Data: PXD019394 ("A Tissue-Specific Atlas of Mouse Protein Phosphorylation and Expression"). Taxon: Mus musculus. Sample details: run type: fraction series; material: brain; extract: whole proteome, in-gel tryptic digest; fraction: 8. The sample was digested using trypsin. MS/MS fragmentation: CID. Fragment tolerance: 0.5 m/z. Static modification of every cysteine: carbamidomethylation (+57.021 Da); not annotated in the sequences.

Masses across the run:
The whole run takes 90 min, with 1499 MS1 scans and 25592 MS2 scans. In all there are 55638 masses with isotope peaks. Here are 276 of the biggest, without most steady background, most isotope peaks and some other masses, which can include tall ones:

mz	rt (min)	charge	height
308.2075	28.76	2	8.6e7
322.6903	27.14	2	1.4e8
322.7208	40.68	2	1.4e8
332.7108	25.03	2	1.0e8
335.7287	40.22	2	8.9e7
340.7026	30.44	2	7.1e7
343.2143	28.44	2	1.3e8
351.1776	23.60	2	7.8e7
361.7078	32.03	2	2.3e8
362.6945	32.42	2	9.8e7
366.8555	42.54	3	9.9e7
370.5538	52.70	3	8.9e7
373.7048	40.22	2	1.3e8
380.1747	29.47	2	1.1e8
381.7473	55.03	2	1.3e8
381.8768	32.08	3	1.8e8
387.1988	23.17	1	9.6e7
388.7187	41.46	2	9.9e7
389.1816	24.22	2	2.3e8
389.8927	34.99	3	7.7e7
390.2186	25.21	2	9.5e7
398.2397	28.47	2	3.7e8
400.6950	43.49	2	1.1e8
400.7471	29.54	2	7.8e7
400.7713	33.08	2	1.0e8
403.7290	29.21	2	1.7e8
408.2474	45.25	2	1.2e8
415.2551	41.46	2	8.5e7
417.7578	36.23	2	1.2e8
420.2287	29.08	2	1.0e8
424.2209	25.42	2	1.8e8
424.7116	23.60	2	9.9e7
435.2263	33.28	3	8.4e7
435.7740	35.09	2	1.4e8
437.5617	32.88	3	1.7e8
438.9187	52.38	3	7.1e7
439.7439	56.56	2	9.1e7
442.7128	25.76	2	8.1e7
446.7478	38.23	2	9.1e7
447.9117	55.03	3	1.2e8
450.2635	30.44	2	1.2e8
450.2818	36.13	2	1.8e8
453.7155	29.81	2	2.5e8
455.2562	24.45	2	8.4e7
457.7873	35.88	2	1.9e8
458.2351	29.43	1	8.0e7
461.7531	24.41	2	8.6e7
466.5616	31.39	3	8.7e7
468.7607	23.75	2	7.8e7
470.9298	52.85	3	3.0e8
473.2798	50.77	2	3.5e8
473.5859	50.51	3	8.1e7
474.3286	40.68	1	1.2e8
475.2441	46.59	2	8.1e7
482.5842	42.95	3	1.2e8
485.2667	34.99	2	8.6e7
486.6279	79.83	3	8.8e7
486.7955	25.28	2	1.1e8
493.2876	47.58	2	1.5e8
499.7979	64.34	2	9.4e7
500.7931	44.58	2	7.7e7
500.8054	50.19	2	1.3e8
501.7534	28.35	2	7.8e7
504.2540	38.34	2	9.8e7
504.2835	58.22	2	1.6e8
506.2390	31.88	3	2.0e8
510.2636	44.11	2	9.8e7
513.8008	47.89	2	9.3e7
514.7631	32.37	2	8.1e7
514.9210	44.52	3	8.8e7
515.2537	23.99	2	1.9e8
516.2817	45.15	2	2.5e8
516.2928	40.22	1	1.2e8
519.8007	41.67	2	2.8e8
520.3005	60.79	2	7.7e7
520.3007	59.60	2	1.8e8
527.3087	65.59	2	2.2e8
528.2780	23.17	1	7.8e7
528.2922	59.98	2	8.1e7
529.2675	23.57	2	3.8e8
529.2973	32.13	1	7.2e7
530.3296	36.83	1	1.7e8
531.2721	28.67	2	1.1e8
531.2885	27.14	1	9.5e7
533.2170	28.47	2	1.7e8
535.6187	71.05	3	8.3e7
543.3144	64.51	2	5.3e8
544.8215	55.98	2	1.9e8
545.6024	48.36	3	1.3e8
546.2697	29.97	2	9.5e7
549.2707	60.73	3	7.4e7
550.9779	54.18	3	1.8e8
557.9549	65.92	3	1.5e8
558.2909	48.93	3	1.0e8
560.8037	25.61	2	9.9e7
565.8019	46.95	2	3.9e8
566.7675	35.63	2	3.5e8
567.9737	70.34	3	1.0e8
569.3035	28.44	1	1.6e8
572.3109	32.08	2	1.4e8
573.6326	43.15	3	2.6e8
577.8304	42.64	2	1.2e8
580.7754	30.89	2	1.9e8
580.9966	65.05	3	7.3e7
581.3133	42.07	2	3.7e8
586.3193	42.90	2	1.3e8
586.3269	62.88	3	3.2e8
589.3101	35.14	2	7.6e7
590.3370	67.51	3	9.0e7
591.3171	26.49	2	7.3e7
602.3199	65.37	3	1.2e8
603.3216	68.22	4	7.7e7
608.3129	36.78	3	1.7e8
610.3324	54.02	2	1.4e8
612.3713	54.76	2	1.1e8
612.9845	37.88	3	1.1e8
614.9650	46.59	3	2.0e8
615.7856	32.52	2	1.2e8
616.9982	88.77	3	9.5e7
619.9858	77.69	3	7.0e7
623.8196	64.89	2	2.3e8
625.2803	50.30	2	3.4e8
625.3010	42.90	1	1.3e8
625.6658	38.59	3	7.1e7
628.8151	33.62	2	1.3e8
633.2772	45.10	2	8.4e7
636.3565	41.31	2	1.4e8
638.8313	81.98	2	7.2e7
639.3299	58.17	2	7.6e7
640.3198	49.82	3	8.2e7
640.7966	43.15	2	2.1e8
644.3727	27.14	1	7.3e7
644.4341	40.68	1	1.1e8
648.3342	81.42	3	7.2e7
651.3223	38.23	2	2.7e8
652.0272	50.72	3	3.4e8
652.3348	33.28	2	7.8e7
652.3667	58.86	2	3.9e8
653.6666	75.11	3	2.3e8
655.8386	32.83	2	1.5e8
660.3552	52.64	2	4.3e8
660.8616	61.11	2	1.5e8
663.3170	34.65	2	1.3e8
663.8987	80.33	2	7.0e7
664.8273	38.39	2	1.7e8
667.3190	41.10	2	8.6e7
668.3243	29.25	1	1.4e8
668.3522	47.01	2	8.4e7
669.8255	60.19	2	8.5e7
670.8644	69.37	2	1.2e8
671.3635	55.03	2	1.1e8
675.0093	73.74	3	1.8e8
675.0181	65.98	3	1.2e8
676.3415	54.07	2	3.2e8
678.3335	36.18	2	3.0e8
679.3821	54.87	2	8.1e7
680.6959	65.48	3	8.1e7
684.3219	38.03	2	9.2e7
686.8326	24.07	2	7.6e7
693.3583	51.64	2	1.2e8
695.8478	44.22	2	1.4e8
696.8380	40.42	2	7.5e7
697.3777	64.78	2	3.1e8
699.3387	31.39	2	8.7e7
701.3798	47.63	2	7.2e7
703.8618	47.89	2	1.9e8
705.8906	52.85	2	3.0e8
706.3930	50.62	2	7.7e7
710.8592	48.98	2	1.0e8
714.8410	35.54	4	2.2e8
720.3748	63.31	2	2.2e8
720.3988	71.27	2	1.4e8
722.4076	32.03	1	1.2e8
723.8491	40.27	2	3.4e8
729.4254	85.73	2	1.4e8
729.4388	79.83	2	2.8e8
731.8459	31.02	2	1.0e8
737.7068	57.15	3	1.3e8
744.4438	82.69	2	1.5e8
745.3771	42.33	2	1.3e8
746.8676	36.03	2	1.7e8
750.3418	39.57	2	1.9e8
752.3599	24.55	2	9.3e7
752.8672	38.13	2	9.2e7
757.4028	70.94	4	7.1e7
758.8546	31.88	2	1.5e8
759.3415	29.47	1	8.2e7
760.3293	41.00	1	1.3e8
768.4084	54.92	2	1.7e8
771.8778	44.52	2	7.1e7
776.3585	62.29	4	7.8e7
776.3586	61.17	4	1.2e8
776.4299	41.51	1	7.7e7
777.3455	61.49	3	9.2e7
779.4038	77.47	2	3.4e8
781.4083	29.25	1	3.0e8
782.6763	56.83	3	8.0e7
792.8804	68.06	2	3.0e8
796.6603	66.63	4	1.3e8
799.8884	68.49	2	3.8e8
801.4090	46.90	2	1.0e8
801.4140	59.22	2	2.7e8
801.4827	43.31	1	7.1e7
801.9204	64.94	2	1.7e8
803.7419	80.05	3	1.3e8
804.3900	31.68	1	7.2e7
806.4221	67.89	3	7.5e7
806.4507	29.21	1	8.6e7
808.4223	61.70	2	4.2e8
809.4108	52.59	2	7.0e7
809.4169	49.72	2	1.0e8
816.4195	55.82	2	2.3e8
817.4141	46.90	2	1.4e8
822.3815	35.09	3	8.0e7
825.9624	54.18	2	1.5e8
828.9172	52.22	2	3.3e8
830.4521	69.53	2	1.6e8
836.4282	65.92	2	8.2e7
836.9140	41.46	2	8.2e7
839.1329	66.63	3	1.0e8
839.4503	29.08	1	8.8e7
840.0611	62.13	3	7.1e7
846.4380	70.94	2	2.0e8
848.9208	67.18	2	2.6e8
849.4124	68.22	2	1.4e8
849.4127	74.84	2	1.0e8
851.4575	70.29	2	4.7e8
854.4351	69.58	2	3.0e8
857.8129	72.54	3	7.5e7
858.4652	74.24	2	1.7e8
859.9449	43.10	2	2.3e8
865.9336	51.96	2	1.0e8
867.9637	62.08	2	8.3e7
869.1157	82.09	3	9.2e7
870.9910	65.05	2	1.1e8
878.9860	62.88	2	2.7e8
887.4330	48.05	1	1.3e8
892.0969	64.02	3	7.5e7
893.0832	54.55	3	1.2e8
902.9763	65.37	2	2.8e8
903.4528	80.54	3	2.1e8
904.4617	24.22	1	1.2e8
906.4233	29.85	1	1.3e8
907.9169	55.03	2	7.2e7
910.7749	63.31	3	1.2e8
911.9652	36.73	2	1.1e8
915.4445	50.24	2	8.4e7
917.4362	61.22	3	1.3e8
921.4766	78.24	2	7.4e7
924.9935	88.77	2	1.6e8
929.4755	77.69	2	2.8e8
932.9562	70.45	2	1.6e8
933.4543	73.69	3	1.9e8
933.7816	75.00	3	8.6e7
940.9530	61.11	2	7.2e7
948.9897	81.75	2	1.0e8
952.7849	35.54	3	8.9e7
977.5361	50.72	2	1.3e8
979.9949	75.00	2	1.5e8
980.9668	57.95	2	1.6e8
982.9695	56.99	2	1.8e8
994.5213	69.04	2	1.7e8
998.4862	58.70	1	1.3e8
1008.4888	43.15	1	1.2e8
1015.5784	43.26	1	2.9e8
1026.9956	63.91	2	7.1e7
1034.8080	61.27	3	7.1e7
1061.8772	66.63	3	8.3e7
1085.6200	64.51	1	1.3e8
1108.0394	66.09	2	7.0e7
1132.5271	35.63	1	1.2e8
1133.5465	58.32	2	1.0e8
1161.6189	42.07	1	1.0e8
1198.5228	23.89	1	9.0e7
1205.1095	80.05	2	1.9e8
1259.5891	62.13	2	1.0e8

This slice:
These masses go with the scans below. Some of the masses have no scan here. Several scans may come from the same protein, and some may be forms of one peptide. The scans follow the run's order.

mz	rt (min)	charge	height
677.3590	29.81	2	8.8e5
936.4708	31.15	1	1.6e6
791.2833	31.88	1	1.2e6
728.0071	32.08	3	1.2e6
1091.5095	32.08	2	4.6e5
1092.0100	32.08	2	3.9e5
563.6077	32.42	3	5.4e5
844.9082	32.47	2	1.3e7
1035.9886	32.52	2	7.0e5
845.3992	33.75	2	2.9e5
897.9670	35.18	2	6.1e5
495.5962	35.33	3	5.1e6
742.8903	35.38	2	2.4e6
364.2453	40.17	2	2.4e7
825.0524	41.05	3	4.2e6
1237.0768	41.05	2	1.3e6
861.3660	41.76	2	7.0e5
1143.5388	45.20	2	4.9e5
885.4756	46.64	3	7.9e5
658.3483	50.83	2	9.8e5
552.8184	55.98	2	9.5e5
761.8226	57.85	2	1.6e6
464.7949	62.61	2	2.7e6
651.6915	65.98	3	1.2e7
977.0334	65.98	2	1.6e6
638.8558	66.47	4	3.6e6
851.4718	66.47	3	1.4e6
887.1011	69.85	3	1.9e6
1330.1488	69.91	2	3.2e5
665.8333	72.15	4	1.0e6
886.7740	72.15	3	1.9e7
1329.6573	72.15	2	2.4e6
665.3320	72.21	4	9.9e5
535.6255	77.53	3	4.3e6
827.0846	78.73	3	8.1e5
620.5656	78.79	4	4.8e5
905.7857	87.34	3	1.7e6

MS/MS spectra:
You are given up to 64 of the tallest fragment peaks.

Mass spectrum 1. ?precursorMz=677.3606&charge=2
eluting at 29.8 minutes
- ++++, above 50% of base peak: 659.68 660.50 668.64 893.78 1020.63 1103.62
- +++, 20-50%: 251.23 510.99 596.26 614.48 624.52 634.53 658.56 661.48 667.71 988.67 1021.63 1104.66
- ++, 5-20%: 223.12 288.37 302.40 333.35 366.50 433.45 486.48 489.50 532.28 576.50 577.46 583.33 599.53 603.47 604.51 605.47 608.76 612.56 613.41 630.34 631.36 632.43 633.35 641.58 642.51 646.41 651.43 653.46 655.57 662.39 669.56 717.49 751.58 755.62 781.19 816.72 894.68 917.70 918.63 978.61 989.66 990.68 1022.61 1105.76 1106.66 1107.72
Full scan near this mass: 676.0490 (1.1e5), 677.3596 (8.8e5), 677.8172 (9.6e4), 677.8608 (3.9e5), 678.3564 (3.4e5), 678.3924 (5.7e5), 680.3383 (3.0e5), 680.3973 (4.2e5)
Candidates, best first:
* HLN[Deamidated]ATVNNLQTK - fairly high
* HLNATVN[Deamidated]NLQTK - very low
These differ only in where the modification sits.
Protein: Protein RUFY3 (Rufy3, Q9D394)
Annotation for the leading candidate: 223.12 is a2, 251.23 is b2, 366.50 is b3, 489.50 is y4, 603.47 is y5, 668.64 is prec-H2O^2, 717.49 is y6, 751.58 is b7, 816.72 is y7, 917.70 is y8, 978.61 is b9, 988.67 is y9, 989.66 is y9 13C, 1103.62 is y10, 1104.66 is y10 13C

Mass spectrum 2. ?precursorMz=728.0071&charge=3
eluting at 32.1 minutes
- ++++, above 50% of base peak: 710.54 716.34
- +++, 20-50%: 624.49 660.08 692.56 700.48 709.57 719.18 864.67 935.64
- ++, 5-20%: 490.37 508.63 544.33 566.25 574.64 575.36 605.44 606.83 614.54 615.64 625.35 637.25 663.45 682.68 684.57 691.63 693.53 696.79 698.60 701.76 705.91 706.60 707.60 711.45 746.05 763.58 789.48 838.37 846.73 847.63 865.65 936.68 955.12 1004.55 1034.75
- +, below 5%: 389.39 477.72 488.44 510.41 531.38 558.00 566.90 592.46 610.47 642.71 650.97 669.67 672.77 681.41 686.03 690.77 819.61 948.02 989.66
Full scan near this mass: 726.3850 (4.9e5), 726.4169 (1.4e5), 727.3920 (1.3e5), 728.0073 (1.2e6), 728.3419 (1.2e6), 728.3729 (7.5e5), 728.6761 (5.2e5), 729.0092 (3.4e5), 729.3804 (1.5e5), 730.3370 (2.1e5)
Candidates, best first:
* WSPHHNCTQVATASDTTLR - high
Protein: EARP and GARP complex-interacting protein 1 (Eipr1, Q8K0G5)
Annotation: 389.39 is y3, 490.37 is y4 or b4-H2O, 605.44 is y5, 615.64 is b10-H2O^2, 624.49 is b10^2, 637.25 is y17^3, 660.08 is b11^2, 692.56 is y6, 693.53 is y6 13C, 710.54 is b12^2, 746.05 is b13^2, 763.58 is y7, 789.48 is b14^2, 864.67 is y8, 865.65 is y8 13C, 935.64 is y9, 936.68 is y9 13C, 955.12 is y17^2, 1034.75 is y10

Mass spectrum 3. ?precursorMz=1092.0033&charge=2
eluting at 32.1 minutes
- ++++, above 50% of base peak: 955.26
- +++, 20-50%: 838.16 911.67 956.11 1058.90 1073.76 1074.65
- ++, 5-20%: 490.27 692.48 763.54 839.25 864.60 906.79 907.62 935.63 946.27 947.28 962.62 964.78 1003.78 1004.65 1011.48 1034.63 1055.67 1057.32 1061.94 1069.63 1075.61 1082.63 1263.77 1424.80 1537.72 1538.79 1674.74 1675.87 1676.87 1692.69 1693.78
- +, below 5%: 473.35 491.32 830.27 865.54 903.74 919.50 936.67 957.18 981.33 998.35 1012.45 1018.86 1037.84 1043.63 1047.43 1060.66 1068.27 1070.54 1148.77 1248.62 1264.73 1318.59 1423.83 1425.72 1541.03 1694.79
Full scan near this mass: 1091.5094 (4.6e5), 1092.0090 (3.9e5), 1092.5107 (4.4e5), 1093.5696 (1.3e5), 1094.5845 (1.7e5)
Candidates, best first:
* WSPHHNCTQVATASDTTLR selected as M+1 - fairly high
Protein: EARP and GARP complex-interacting protein 1 (Eipr1, Q8K0G5)
Annotation: 473.35 is y4-NH3, 490.27 is y4, 491.32 is y4 13C, 692.48 is y6, 838.16 is y15^2, 906.79 is y16^2, 919.50 is b7, 935.63 is y9, 936.67 is y9 13C, 955.26 is y17^2, 1034.63 is y10, 1082.63 is prec-H2O^2, 1263.77 is y12, 1264.73 is y12 13C, 1318.59 is b11, 1537.72 is y14, 1538.79 is y14 13C, 1674.74 is y15, 1692.69 is b15, 1693.78 is b15 13C

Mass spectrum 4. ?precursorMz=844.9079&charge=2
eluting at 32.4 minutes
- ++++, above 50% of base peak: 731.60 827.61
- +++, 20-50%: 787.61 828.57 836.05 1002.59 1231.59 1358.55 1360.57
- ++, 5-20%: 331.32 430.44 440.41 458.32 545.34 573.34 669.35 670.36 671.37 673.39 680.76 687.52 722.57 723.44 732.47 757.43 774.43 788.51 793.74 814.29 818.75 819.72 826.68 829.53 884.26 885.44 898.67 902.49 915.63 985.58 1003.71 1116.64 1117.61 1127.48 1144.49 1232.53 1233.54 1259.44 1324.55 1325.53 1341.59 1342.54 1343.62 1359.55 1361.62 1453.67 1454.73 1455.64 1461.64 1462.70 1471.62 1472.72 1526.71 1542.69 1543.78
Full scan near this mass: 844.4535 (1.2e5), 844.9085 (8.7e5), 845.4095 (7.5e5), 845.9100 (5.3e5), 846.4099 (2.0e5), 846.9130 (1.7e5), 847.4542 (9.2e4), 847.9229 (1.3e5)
Candidates, best first:
* NLTEDNSQNQDVIAK - high
Protein: Ataxin-10 (Atxn10, P28658)
Annotation: 331.32 is y3, 440.41 is b4-H2O, 545.34 is y5, 573.34 is b5, 669.35 is b6-H2O, 670.36 is b6-NH3, 673.39 is y6, 680.76 is y12^2, 687.52 is b6, 722.57 is y13-H2O^2, 731.60 is y13^2, 757.43 is b7-NH3, 774.43 is b7, 787.61 is y7, 788.51 is y7 13C, 836.05 is prec-H2O^2, 884.26 is b8-H2O, 885.44 is b8-NH3, 902.49 is b8, 915.63 is y8, 985.58 is y9-NH3, 1002.59 is y9, 1003.71 is y9 13C, 1116.64 is y10, 1117.61 is y10 13C, 1127.48 is b10-NH3, 1144.49 is b10, 1231.59 is y11, 1232.53 is y11 13C, 1259.44 is b11, 1341.59 is b12-NH3, 1342.54 is b12-NH3 13C, 1358.55 is b12, 1359.55 is b12 13C, 1360.57 is y12, 1361.62 is y12 13C, 1453.67 is b13-H2O, 1454.73 is b13-NH3, 1455.64 is b13-NH3 13C, 1461.64 is y13, 1462.70 is y13 13C, 1471.62 is b13, 1472.72 is b13 13C, 1542.69 is b14, 1543.78 is b14 13C

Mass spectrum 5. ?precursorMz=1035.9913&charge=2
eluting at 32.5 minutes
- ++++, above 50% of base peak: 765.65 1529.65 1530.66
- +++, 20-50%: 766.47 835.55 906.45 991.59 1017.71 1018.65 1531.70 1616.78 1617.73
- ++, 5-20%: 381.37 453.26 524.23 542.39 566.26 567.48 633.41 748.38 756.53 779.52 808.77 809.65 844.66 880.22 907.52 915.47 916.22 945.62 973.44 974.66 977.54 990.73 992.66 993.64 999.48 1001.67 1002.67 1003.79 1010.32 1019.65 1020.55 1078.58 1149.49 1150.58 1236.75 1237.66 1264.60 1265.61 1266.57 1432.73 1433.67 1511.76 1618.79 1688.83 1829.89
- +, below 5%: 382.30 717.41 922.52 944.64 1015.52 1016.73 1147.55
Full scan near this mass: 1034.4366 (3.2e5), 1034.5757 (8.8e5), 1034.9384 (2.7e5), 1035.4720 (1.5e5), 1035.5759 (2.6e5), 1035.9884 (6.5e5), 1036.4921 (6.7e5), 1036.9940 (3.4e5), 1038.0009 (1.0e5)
Candidates, best first:
* IQAAASPPAN[Deamidated]ATAASDTNAGDR - high
Protein: Glycogen synthase kinase-3 beta (Gsk3b, Q9WV60)
Annotation: 524.23 is b6-H2O, 542.39 is b6, 633.41 is y6, 748.38 is y7, 756.53 is y16-H2O^2, 765.65 is y16^2, 779.52 is a9, 808.77 is y17^2, 835.55 is y8 or y18-H2O^2, 844.66 is y18^2, 906.45 is y9, 907.52 is y9 13C, 915.47 is y20^2, 922.52 is b10, 977.54 is y10, 1078.58 is y11, 1147.55 is b13-H2O, 1149.49 is y12, 1150.58 is y12 13C, 1236.75 is b14, 1237.66 is b14 13C, 1264.60 is y13, 1265.61 is y13 13C, 1432.73 is y15, 1433.67 is y15 13C, 1511.76 is y16-H2O or a17, 1529.65 is y16, 1530.66 is y16 13C, 1616.78 is y17, 1617.73 is y17 13C, 1829.89 is y20

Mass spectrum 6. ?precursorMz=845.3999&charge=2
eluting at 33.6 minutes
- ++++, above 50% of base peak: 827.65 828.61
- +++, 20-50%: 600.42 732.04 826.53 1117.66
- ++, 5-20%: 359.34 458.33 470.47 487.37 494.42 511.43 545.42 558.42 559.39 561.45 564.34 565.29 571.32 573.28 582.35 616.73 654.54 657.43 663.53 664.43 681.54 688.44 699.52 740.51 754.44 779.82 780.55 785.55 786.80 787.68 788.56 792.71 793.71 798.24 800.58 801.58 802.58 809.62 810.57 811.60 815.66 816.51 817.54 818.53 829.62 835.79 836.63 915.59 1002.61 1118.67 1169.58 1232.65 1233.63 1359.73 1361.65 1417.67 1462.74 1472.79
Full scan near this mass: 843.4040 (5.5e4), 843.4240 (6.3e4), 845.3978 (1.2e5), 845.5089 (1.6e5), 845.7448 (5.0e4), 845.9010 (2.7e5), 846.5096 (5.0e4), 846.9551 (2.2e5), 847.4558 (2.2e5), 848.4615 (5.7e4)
Against scan 4, the neutral mass is about 0.98 Da heavier. The peaks in common include scan 4's b5, y5, y8, y9 and y13^2.
Candidates, best first:
* NLTEDN[Deamidated]SQNQDVIAK - high
Protein: Ataxin-10 (Atxn10, P28658)
Annotation: 458.33 is b4, 545.42 is y5, 573.28 is b5, 681.54 is y12^2, 688.44 is b6, 732.04 is y13^2, 915.59 is y8, 1002.61 is y9, 1117.66 is y10, 1118.67 is y10 13C, 1232.65 is y11, 1233.63 is y11 13C, 1359.73 is b12, 1361.65 is y12, 1462.74 is y13, 1472.79 is b13

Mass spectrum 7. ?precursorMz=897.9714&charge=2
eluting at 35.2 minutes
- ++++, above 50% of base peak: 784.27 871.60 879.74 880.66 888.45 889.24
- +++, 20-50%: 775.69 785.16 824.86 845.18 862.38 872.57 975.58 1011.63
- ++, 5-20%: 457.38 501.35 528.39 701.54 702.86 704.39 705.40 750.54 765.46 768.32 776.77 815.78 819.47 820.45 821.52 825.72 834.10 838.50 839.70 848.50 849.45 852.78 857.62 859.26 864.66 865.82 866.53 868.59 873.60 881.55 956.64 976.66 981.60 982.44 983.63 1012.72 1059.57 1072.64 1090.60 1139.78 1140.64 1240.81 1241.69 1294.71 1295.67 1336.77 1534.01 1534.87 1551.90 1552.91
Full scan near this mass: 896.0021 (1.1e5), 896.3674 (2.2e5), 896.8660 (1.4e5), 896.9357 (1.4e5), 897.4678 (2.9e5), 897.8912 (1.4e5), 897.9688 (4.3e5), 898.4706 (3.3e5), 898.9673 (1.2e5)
Candidates, best first:
* LDYYTKPQGLDKEPK - high
Protein: Ankyrin repeat and MYND domain-containing protein 2 (Ankmy2, Q3TPE9)
Annotation: 501.35 is y4, 784.27 is b6 or y13^2, 864.66 is b7-NH3, 981.60 is a8, 1011.63 is y9, 1012.72 is y9 13C, 1139.78 is y10, 1240.81 is y11, 1294.71 is b11, 1295.67 is b11 13C, 1534.01 is b13-H2O, 1551.90 is b13, 1552.91 is b13 13C

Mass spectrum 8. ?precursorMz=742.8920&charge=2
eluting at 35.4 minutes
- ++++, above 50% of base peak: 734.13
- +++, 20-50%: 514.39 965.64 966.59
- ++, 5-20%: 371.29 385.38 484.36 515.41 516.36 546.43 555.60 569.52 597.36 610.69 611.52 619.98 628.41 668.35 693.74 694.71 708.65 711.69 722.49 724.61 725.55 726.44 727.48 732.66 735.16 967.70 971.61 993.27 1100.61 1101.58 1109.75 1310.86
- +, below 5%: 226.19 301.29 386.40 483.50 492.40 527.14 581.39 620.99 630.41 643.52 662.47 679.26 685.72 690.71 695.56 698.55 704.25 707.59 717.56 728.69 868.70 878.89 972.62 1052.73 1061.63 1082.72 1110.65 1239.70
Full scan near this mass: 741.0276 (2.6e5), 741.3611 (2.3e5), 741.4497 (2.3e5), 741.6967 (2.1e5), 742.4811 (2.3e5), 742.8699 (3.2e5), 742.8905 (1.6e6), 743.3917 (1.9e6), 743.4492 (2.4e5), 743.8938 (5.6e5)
Candidates, best first:
* VFEGSPKPEEPLR - high
Protein: Neutral cholesterol ester hydrolase 1 (Nceh1, Q8BLF1)
Annotation: 385.38 is y3, 386.40 is y3 13C, 483.50 is y8^2, 492.40 is a5, 514.39 is y4, 515.41 is y4 13C, 546.43 is y10-H2O^2, 555.60 is y10^2, 619.98 is y11^2, 643.52 is y5, 693.74 is y12^2, 722.49 is y6-H2O, 727.48 is b7-H2O, 734.13 is prec-H2O^2, 868.70 is y7, 965.64 is y8, 966.59 is y8 13C, 971.61 is b9, 972.62 is b9 13C, 1052.73 is y9, 1082.72 is b10-H2O, 1100.61 is b10, 1101.58 is b10 13C, 1109.75 is y10, 1110.65 is y10 13C, 1310.86 is b12

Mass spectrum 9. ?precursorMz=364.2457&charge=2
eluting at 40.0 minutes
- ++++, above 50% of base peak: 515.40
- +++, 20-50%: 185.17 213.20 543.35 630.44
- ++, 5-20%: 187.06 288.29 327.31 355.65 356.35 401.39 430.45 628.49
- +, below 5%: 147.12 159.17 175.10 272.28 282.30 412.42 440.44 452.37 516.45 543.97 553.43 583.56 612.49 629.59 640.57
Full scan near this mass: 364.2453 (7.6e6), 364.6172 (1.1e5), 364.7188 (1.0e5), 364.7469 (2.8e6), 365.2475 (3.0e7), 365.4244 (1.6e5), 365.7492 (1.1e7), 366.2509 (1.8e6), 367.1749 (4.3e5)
Candidates, best first:
* VLGGLLR - low
* VIVGAIR - very low
* VLVAGLR - very low
More than one sequence is compatible with the scan.
Protein: Sorting nexin-32 (Snx32, Q80ZJ7), if the peptide is right
Annotation for the leading candidate: 175.10 is y1, 185.17 is a2, 213.20 is b2, 288.29 is y2, 327.31 is b4, 401.39 is y3, 440.44 is b5, 515.40 is y5, 516.45 is y5 13C, 553.43 is b6, 628.49 is y6, 629.59 is y6 13C

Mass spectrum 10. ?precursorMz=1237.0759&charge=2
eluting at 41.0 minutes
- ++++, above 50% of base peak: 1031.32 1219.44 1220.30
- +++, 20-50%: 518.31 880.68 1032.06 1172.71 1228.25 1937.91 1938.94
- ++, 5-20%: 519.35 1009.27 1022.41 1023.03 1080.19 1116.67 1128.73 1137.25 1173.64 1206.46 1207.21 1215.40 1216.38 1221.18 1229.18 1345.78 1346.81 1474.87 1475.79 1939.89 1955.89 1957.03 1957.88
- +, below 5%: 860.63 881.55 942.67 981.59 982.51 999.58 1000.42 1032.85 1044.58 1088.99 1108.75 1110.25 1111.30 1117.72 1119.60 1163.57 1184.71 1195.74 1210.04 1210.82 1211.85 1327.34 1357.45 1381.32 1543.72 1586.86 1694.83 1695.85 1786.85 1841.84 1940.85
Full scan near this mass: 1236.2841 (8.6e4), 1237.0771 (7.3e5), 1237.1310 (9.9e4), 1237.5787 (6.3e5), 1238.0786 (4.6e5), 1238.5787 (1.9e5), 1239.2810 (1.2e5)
Candidates, best first:
* EAPDTAEREETQQQVQDLETR - high
Protein: Homer protein homolog 3 (Homer3, Q99JP6)
Annotation: 518.31 is y4, 519.35 is y4 13C, 860.63 is y7, 880.68 is y14^2, 981.59 is b9-H2O, 999.58 is b9, 1000.42 is b9 13C, 1022.41 is y17-H2O^2 or y17-NH3^2, 1031.32 is y17^2, 1116.67 is y9, 1117.72 is y9 13C, 1137.25 is y19^2, 1172.71 is y20^2, 1228.25 is prec-H2O^2, 1345.78 is y11, 1346.81 is y11 13C, 1357.45 is b12, 1474.87 is y12, 1475.79 is y12 13C, 1586.86 is y13-NH3, 1694.83 is b15-H2O, 1937.91 is b17-H2O, 1955.89 is b17, 1957.03 is b17 13C

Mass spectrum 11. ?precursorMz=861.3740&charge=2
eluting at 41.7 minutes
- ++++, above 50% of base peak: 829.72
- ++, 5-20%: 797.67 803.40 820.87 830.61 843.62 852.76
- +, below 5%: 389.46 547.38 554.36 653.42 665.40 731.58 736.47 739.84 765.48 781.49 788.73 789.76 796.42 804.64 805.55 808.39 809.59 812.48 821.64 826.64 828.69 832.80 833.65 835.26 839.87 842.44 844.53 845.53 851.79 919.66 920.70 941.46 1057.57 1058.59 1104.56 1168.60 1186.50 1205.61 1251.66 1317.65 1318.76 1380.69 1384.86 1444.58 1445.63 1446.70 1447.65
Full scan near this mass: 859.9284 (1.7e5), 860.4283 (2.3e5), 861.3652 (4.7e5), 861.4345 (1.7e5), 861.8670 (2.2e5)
Candidates, best first:
* KM[Oxidation]EMEM[Oxidation]EQVFEMK - medium
* KMEM[Oxidation]EM[Oxidation]EQVFEMK - very low
These differ only in where the modification sits.
Protein: Septin-7 (Septin7, O55131)
Annotation for the leading candidate: 554.36 is y4, 797.67 is y12^2, 1317.65 is y10, 1318.76 is y10 13C, 1444.58 is b11, 1445.63 is b11 13C

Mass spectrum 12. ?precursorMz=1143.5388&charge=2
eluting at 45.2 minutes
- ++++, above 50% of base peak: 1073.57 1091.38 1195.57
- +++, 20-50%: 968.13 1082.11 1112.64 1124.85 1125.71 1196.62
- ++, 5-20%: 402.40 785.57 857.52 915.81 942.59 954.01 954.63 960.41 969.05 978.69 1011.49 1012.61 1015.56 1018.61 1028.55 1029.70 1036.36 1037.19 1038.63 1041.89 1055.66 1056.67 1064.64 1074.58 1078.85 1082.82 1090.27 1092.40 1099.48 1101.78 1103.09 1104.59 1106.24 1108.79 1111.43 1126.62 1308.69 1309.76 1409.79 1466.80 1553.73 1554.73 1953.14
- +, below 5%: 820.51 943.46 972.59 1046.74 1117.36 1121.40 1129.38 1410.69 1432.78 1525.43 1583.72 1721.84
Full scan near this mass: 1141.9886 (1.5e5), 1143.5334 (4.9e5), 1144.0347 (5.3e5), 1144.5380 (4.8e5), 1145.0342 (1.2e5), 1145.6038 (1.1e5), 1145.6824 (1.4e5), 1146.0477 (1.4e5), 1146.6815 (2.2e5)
Candidates, best first:
* TLSQSSESGTLPSGPPGHTMEVS - high
Protein: Protein NDRG2 (Ndrg2, Q9QYG0)
Annotation: 402.40 is a4, 820.51 is b8, 857.52 is y8, 954.63 is y9, 960.41 is b10-H2O, 968.13 is b20-H2O^2, 978.69 is b10, 1011.49 is y10, 1012.61 is y10 13C, 1036.36 is y21^2, 1073.57 is b11-H2O, 1091.38 is b11 or b22^2, 1195.57 is y12, 1196.62 is y12 13C, 1308.69 is y13, 1309.76 is y13 13C, 1409.79 is y14, 1410.69 is y14 13C, 1466.80 is y15, 1553.73 is y16, 1554.73 is y16 13C, 1583.72 is b17, 1953.14 is b20

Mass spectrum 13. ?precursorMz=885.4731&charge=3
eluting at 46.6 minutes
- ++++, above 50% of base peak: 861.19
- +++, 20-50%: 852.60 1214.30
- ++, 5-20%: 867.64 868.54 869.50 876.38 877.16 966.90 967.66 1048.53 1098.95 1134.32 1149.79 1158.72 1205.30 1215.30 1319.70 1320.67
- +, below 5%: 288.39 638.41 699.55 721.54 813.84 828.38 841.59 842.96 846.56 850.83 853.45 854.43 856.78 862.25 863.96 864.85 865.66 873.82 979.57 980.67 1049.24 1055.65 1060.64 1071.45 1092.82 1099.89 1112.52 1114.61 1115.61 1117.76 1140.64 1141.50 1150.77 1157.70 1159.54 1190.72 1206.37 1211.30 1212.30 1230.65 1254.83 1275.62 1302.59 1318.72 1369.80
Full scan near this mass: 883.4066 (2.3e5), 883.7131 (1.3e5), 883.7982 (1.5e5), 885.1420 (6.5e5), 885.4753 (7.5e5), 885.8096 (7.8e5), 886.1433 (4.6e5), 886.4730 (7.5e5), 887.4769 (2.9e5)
Candidates, best first:
* VKETTYYDVLGVKPNATQ[Deamidated]EELKK - fairly high
* VKETTYYDVLGVKPN[Deamidated]ATQEELKK - very low
These differ only in where the modification sits.
Protein: DnaJ homolog subfamily A member 1 (Dnaja1, P63037)
Annotation for the leading candidate: 852.60 is y22^3, 868.54 is b7-NH3, 869.50 is b7-NH3 13C, 876.38 is y7, 1048.53 is y18^2, 1098.95 is y19^2, 1149.79 is y20^2, 1158.72 is y10, 1159.54 is y10 13C, 1190.72 is b21^2, 1205.30 is y21-H2O^2, 1214.30 is y21^2, 1254.83 is b22^2

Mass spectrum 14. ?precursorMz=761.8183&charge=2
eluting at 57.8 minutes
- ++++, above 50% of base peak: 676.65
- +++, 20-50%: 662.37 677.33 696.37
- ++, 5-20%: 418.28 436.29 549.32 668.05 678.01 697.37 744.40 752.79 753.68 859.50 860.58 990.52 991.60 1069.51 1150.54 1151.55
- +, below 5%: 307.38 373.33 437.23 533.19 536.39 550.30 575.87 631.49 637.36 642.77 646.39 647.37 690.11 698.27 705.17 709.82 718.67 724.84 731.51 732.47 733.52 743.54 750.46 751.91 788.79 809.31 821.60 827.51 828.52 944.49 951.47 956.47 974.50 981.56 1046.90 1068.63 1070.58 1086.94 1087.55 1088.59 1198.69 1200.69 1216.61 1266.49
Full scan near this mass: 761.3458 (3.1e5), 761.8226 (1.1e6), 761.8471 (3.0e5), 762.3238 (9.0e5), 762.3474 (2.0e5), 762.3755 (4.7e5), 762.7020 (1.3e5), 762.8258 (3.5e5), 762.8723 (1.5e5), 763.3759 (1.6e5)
Candidates, best first:
* LGSDCMYFLECK - fairly high
Protein: E3 ubiquitin-protein ligase RNF14 (Rnf14, Q9JI90)
Annotation: 373.33 is b4, 418.28 is y3-H2O, 436.29 is y3, 533.19 is b5, 549.32 is y4, 550.30 is y4 13C, 575.87 is y8^2, 646.39 is b6-H2O, 668.05 is y10-H2O^2, 676.65 is y10^2, 696.37 is y5, 752.79 is prec-H2O^2, 809.31 is b7-H2O, 827.51 is b7, 859.50 is y6, 956.47 is b8-H2O, 974.50 is b8, 990.52 is y7, 991.60 is y7 13C, 1069.51 is b9-H2O, 1070.58 is b9-H2O 13C, 1087.55 is b9, 1150.54 is y8, 1151.55 is y8 13C, 1216.61 is b10

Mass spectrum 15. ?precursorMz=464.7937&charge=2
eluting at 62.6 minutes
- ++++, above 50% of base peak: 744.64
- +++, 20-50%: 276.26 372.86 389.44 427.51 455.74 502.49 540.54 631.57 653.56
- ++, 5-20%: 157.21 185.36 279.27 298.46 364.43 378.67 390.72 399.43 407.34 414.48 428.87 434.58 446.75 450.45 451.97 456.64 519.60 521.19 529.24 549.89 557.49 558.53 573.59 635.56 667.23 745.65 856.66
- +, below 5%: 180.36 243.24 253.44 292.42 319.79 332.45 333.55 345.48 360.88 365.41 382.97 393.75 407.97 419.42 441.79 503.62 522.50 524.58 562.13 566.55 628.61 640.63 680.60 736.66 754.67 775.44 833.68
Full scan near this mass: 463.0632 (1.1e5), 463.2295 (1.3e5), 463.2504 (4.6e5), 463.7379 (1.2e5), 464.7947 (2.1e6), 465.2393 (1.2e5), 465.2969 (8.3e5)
Candidates, best first:
* ALLELLTR - high
Protein: ArfGAP with dual PH domains 1 (Adap1, E9PY16)
Annotation: 157.21 is a2 or y1-H2O, 185.36 is b2, 276.26 is y2, 298.46 is b3, 372.86 is y6^2, 389.44 is y3, 399.43 is a4, 427.51 is b4, 455.74 is prec-H2O^2, 502.49 is y4, 503.62 is y4 13C, 522.50 is b5-H2O, 540.54 is b5, 631.57 is y5, 635.56 is b6-H2O, 653.56 is b6, 736.66 is b7-H2O, 744.64 is y6, 745.65 is y6 13C, 754.67 is b7

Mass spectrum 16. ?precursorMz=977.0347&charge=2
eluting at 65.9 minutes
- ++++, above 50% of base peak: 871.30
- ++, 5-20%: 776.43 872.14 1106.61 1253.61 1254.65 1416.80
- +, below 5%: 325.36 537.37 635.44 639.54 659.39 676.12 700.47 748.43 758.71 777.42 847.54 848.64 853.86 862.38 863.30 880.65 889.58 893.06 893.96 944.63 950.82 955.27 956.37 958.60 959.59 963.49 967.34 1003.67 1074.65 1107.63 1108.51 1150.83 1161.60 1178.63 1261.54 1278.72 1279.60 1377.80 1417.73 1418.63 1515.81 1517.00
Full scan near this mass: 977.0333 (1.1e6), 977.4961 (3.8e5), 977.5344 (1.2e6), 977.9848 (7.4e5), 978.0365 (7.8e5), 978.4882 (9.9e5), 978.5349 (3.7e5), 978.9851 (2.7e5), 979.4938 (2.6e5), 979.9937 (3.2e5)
Candidates, best first:
* LVPQVYFPEQIHDVIR - high
Protein: Neutral cholesterol ester hydrolase 1 (Nceh1, Q8BLF1)
Annotation: 537.37 is b5, 639.54 is y5, 700.47 is b6, 847.54 is b7, 848.64 is b7 13C, 871.30 is y14^2, 944.63 is b8, 1106.61 is y9, 1107.63 is y9 13C, 1253.61 is y10, 1254.65 is y10 13C, 1416.80 is y11, 1417.73 is y11 13C

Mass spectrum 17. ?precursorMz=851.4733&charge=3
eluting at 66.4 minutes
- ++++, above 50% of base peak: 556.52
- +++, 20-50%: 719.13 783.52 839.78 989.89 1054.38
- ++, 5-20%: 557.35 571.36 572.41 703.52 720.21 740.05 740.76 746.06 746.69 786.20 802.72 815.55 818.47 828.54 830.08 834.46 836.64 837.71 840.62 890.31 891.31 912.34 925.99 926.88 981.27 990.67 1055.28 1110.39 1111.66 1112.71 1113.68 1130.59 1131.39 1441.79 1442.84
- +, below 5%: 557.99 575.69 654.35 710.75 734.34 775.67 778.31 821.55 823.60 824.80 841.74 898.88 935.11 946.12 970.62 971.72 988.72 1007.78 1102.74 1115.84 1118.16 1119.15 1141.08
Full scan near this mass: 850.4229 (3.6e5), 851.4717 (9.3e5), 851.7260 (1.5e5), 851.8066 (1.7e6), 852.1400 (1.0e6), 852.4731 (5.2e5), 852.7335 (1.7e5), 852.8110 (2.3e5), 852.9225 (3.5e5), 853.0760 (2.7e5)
Candidates, best first:
* FGLQEQATLKPLDPVLCTLRPR - high
Protein: Cholesterol 24-hydroxylase (Cyp46a1, Q9WVK8)
Annotation: 556.52 is y9^2, 719.13 is y12^2, 746.06 is y19^3, 839.78 is y14^2, 890.31 is y15^2, 925.99 is y16^2, 989.89 is y17^2, 1054.38 is y18^2 or b19-H2O^2, 1111.66 is y9, 1112.71 is y9 13C, 1118.16 is y19^2, 1141.08 is b20^2, 1441.79 is b13, 1442.84 is b13 13C

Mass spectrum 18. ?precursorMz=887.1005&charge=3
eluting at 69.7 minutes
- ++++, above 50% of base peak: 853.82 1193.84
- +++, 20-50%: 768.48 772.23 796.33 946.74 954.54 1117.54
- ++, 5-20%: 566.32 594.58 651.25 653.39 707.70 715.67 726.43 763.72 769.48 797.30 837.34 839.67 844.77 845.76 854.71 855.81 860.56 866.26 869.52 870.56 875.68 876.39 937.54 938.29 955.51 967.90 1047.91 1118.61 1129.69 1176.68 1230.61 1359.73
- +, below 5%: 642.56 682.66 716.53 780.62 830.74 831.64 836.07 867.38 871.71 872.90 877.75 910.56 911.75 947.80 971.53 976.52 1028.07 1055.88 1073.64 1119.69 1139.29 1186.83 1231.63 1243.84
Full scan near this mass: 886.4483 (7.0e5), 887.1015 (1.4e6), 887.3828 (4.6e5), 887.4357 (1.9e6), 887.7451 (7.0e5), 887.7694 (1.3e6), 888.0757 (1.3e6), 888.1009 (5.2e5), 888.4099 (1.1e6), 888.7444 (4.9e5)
Candidates, best first:
* GIIQHAPNLENIELYWN[Deamidated]SYNNR - fairly high
Protein: Protein NDRG2 (Ndrg2, Q9QYG0)
Annotation: 566.32 is y4, 594.58 is b11^2, 651.25 is b12^2, 653.39 is y5, 715.67 is b13^2, 768.48 is y6, 769.48 is y6 13C, 772.23 is b14^2, 844.77 is b15-H2O^2, 853.82 is b15^2, 946.74 is b16^2, 954.54 is y7, 955.51 is y7 13C, 1047.91 is b18^2, 1073.64 is b10, 1117.54 is y8, 1118.61 is y8 13C, 1230.61 is y9, 1231.63 is y9 13C, 1359.73 is y10

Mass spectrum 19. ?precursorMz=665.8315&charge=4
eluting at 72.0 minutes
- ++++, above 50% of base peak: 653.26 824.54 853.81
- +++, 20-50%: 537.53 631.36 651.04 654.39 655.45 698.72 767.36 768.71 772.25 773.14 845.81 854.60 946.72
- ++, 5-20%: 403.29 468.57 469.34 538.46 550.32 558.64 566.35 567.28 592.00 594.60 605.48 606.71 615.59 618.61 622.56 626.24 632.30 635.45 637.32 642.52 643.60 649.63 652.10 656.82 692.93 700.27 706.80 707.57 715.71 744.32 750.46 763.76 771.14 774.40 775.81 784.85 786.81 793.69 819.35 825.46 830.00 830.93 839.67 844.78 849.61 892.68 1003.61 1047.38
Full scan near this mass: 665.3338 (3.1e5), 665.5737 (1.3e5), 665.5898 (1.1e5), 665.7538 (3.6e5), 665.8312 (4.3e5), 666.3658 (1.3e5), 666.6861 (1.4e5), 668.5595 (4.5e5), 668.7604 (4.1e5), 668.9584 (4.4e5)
Candidates, best first:
* GIIQ[Deamidated]HAPNLENIELYWNSYNNR selected as M+1 - very low
* GIIQHAPNLEN[Deamidated]IELYWNSYNNR selected as M+1 - very low
* GIIQHAPNLENIELYWNSYNNR selected as M+2 - very low
* GIIQHAPN[Deamidated]LENIELYWNSYNNR selected as M+1 - very low
Deamidation and a 13C precursor both add about 1 Da.
Protein: Protein NDRG2 (Ndrg2, Q9QYG0)
Annotation for the leading candidate: 403.29 is y3, 550.32 is b5, 566.35 is y4, 635.45 is y5-H2O, 653.26 is y5, 700.27 is b7-H2O, 767.36 is y6, 772.25 is b14^2, 793.69 is y12^2, 853.81 is b15^2

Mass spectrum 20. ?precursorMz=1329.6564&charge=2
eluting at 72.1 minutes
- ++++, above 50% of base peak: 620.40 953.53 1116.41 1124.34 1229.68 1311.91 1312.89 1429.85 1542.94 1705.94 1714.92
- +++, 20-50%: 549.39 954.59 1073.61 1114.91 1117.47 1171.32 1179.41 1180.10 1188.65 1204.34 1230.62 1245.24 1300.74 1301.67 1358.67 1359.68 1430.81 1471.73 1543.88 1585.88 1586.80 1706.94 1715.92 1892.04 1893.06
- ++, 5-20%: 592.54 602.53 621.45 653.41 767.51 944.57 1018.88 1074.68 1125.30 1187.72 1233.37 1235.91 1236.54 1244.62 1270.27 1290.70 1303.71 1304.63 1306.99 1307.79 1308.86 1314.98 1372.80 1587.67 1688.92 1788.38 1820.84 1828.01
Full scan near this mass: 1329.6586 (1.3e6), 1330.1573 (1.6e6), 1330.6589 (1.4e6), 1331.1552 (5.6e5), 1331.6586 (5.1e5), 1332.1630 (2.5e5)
Candidates, best first:
* GIIQHAPNLENIELYWNSYNNR - high
Protein: Protein NDRG2 (Ndrg2, Q9QYG0)
Annotation: 549.39 is b5, 602.53 is b6-H2O, 620.40 is b6, 621.45 is b6 13C, 653.41 is y5, 767.51 is y6, 944.57 is b9, 953.53 is y7, 954.59 is y7 13C, 1073.61 is b10, 1074.68 is b10 13C, 1116.41 is y8, 1117.47 is y8 13C, 1124.34 is y18^2, 1187.72 is b11, 1229.68 is y9, 1230.62 is y9 13C, 1244.62 is y20^2, 1300.74 is b12, 1301.67 is b12 13C, 1358.67 is y10, 1359.68 is y10 13C, 1429.85 is b13, 1430.81 is b13 13C, 1471.73 is y11, 1542.94 is b14, 1543.88 is b14 13C, 1585.88 is y12, 1586.80 is y12 13C, 1688.92 is b15-NH3, 1705.94 is b15, 1706.94 is b15 13C, 1714.92 is y13, 1715.92 is y13 13C, 1828.01 is y14, 1892.04 is b16, 1893.06 is b16 13C

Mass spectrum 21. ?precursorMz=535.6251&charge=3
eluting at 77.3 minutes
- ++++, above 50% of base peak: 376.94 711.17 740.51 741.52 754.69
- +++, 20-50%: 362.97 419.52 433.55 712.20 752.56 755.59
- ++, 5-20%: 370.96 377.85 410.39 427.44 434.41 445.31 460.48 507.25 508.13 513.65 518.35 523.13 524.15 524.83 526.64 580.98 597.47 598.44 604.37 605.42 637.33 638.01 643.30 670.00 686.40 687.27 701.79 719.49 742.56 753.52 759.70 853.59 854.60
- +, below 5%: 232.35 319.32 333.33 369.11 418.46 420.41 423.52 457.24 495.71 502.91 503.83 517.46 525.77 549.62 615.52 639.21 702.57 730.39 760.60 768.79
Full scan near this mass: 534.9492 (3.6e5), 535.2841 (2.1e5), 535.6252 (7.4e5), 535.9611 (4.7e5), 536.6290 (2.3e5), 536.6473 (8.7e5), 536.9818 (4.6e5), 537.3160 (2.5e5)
Candidates, best first:
* PSFLLGHLPYFWK - high
Protein: Cholesterol 24-hydroxylase (Cyp46a1, Q9WVK8)
Annotation: 333.33 is y2, 370.96 is y5^2, 376.94 is b7^2, 427.44 is y6^2 or b4-H2O, 433.55 is b8^2, 445.31 is b4, 580.98 is y9^2, 597.47 is b6-H2O, 615.52 is b6, 637.33 is b11^2 or y10^2, 643.30 is y4, 711.17 is y11^2, 740.51 is y5, 741.52 is y5 13C, 752.56 is b7, 753.52 is b7 13C, 754.69 is y12^2, 853.59 is y6

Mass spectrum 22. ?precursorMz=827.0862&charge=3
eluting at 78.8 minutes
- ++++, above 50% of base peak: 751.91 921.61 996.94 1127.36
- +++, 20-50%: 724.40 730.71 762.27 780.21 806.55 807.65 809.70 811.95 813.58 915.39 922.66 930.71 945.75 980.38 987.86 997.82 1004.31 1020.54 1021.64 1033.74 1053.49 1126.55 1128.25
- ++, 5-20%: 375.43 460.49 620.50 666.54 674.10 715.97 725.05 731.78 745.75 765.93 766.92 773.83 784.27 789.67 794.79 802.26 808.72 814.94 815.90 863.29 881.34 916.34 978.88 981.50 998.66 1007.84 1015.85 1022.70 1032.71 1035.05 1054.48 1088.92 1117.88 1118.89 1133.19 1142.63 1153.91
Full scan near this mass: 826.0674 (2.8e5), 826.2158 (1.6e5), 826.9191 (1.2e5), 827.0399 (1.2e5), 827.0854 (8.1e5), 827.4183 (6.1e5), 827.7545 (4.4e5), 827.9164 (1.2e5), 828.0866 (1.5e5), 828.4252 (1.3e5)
Candidates, best first:
* NIFIYHEDGKEIVDWFNALR - high
Protein: ArfGAP with dual PH domains 1 (Adap1, E9PY16)
Annotation: 375.43 is b3, 620.50 is y5, 674.10 is b11^2, 724.40 is y12^2, 730.71 is b12^2, 780.21 is b13^2, 806.55 is y6, 915.39 is y15^2, 921.61 is y7, 922.66 is y7 13C, 930.71 is b15^2, 996.94 is y16^2, 1004.31 is b16^2, 1020.54 is y8, 1021.64 is y8 13C, 1032.71 is b8, 1053.49 is y17^2, 1126.55 is y18^2

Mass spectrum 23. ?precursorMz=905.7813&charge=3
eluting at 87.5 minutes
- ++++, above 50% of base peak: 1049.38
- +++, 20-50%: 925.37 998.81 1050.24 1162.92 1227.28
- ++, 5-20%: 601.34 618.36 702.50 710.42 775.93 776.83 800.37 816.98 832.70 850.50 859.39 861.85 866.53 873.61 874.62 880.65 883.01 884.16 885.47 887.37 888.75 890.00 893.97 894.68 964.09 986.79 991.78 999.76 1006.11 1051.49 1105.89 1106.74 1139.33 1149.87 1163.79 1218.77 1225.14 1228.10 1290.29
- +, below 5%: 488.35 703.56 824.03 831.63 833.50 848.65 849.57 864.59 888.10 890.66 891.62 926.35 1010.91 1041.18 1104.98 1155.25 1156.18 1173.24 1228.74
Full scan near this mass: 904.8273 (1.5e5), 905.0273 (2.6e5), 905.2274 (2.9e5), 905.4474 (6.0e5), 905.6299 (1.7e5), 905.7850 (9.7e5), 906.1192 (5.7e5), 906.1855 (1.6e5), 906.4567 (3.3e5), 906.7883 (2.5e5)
Candidates, best first:
* FNENITFGQLGTFTHN[Deamidated]MLAFGLNK - low
* FNENITFGQLGTFTHNMLAFGLN[Deamidated]K - very low
* FNENITFGQ[Deamidated]LGTFTHNMLAFGLNK - very low
These differ only in where the modification sits.
Protein: Uncharacterized protein KIAA0513 (Kiaa0513, Q8R0A7), if the peptide is right
Annotation for the leading candidate: 618.36 is b5, 866.53 is b7, 925.37 is y17^2, 998.81 is y18^2, 1049.38 is y19^2, 1105.89 is y20^2, 1218.77 is y22-H2O^2

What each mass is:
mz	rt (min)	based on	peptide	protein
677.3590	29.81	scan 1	HLN[Deamidated]ATVNNLQTK (site uncertain)	Rufy3
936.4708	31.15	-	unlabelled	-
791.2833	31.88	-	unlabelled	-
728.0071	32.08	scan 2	WSPHHNCTQVATASDTTLR	Eipr1
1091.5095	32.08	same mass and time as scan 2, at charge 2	WSPHHNCTQVATASDTTLR	Eipr1
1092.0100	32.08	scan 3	WSPHHNCTQVATASDTTLR selected as M+1	Eipr1
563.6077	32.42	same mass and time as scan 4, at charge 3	NLTEDNSQNQDVIAK	Atxn10
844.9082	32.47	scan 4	NLTEDNSQNQDVIAK	Atxn10
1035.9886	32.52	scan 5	IQAAASPPAN[Deamidated]ATAASDTNAGDR	Gsk3b
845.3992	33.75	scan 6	NLTEDN[Deamidated]SQNQDVIAK	Atxn10
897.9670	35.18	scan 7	LDYYTKPQGLDKEPK	Ankmy2
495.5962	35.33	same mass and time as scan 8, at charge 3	VFEGSPKPEEPLR	Nceh1
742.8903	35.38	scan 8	VFEGSPKPEEPLR	Nceh1
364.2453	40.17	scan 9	VLGGLLR (uncertain)	Snx32, if the peptide is right
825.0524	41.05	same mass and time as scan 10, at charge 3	EAPDTAEREETQQQVQDLETR	Homer3
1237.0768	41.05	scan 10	EAPDTAEREETQQQVQDLETR	Homer3
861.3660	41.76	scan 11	KM[Oxidation]EMEM[Oxidation]EQVFEMK (site uncertain)	Septin7
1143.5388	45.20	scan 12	TLSQSSESGTLPSGPPGHTMEVS	Ndrg2
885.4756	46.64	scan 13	VKETTYYDVLGVKPNATQ[Deamidated]EELKK (site uncertain)	Dnaja1
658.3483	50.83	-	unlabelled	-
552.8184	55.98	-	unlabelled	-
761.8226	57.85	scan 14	LGSDCMYFLECK	Rnf14
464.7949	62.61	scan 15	ALLELLTR	Adap1
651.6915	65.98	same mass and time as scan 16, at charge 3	LVPQVYFPEQIHDVIR	Nceh1
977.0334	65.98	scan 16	LVPQVYFPEQIHDVIR	Nceh1
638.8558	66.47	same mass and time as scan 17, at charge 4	FGLQEQATLKPLDPVLCTLRPR	Cyp46a1
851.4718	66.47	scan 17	FGLQEQATLKPLDPVLCTLRPR	Cyp46a1
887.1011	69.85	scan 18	GIIQHAPNLENIELYWN[Deamidated]SYNNR	Ndrg2
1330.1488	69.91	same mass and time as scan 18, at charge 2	GIIQHAPNLENIELYWN[Deamidated]SYNNR	Ndrg2
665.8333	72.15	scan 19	GIIQ[Deamidated]HAPNLENIELYWNSYNNR selected as M+1 (uncertain)	Ndrg2
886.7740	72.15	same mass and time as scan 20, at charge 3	GIIQHAPNLENIELYWNSYNNR	Ndrg2
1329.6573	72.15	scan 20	GIIQHAPNLENIELYWNSYNNR	Ndrg2
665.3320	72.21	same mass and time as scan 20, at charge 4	GIIQHAPNLENIELYWNSYNNR	Ndrg2
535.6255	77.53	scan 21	PSFLLGHLPYFWK	Cyp46a1
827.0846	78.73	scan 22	NIFIYHEDGKEIVDWFNALR	Adap1
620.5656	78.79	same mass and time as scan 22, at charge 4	NIFIYHEDGKEIVDWFNALR	Adap1
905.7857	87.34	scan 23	FNENITFGQLGTFTHN[Deamidated]MLAFGLNK (uncertain)	Kiaa0513, if the peptide is right

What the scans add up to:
- Scans 8 and 16: 2 peptides of Neutral cholesterol ester hydrolase 1 (Nceh1, Q8BLF1). These scans cover residues 94-106 and 149-164 of its 408 residues.
- Scans 12, 18, 19 and 20: 2 peptides of Protein NDRG2 (Ndrg2, Q9QYG0). These scans cover residues 219-240 and 348-370 of its 371 residues.
- Scans 15 and 22: 2 peptides of ArfGAP with dual PH domains 1 (Adap1, E9PY16). These scans cover residues 8-15 and 207-226 of its 374 residues.
- Scans 17 and 21: 2 peptides of Cholesterol 24-hydroxylase (Cyp46a1, Q9WVK8). These scans cover residues 39-51 and 468-489 of its 500 residues.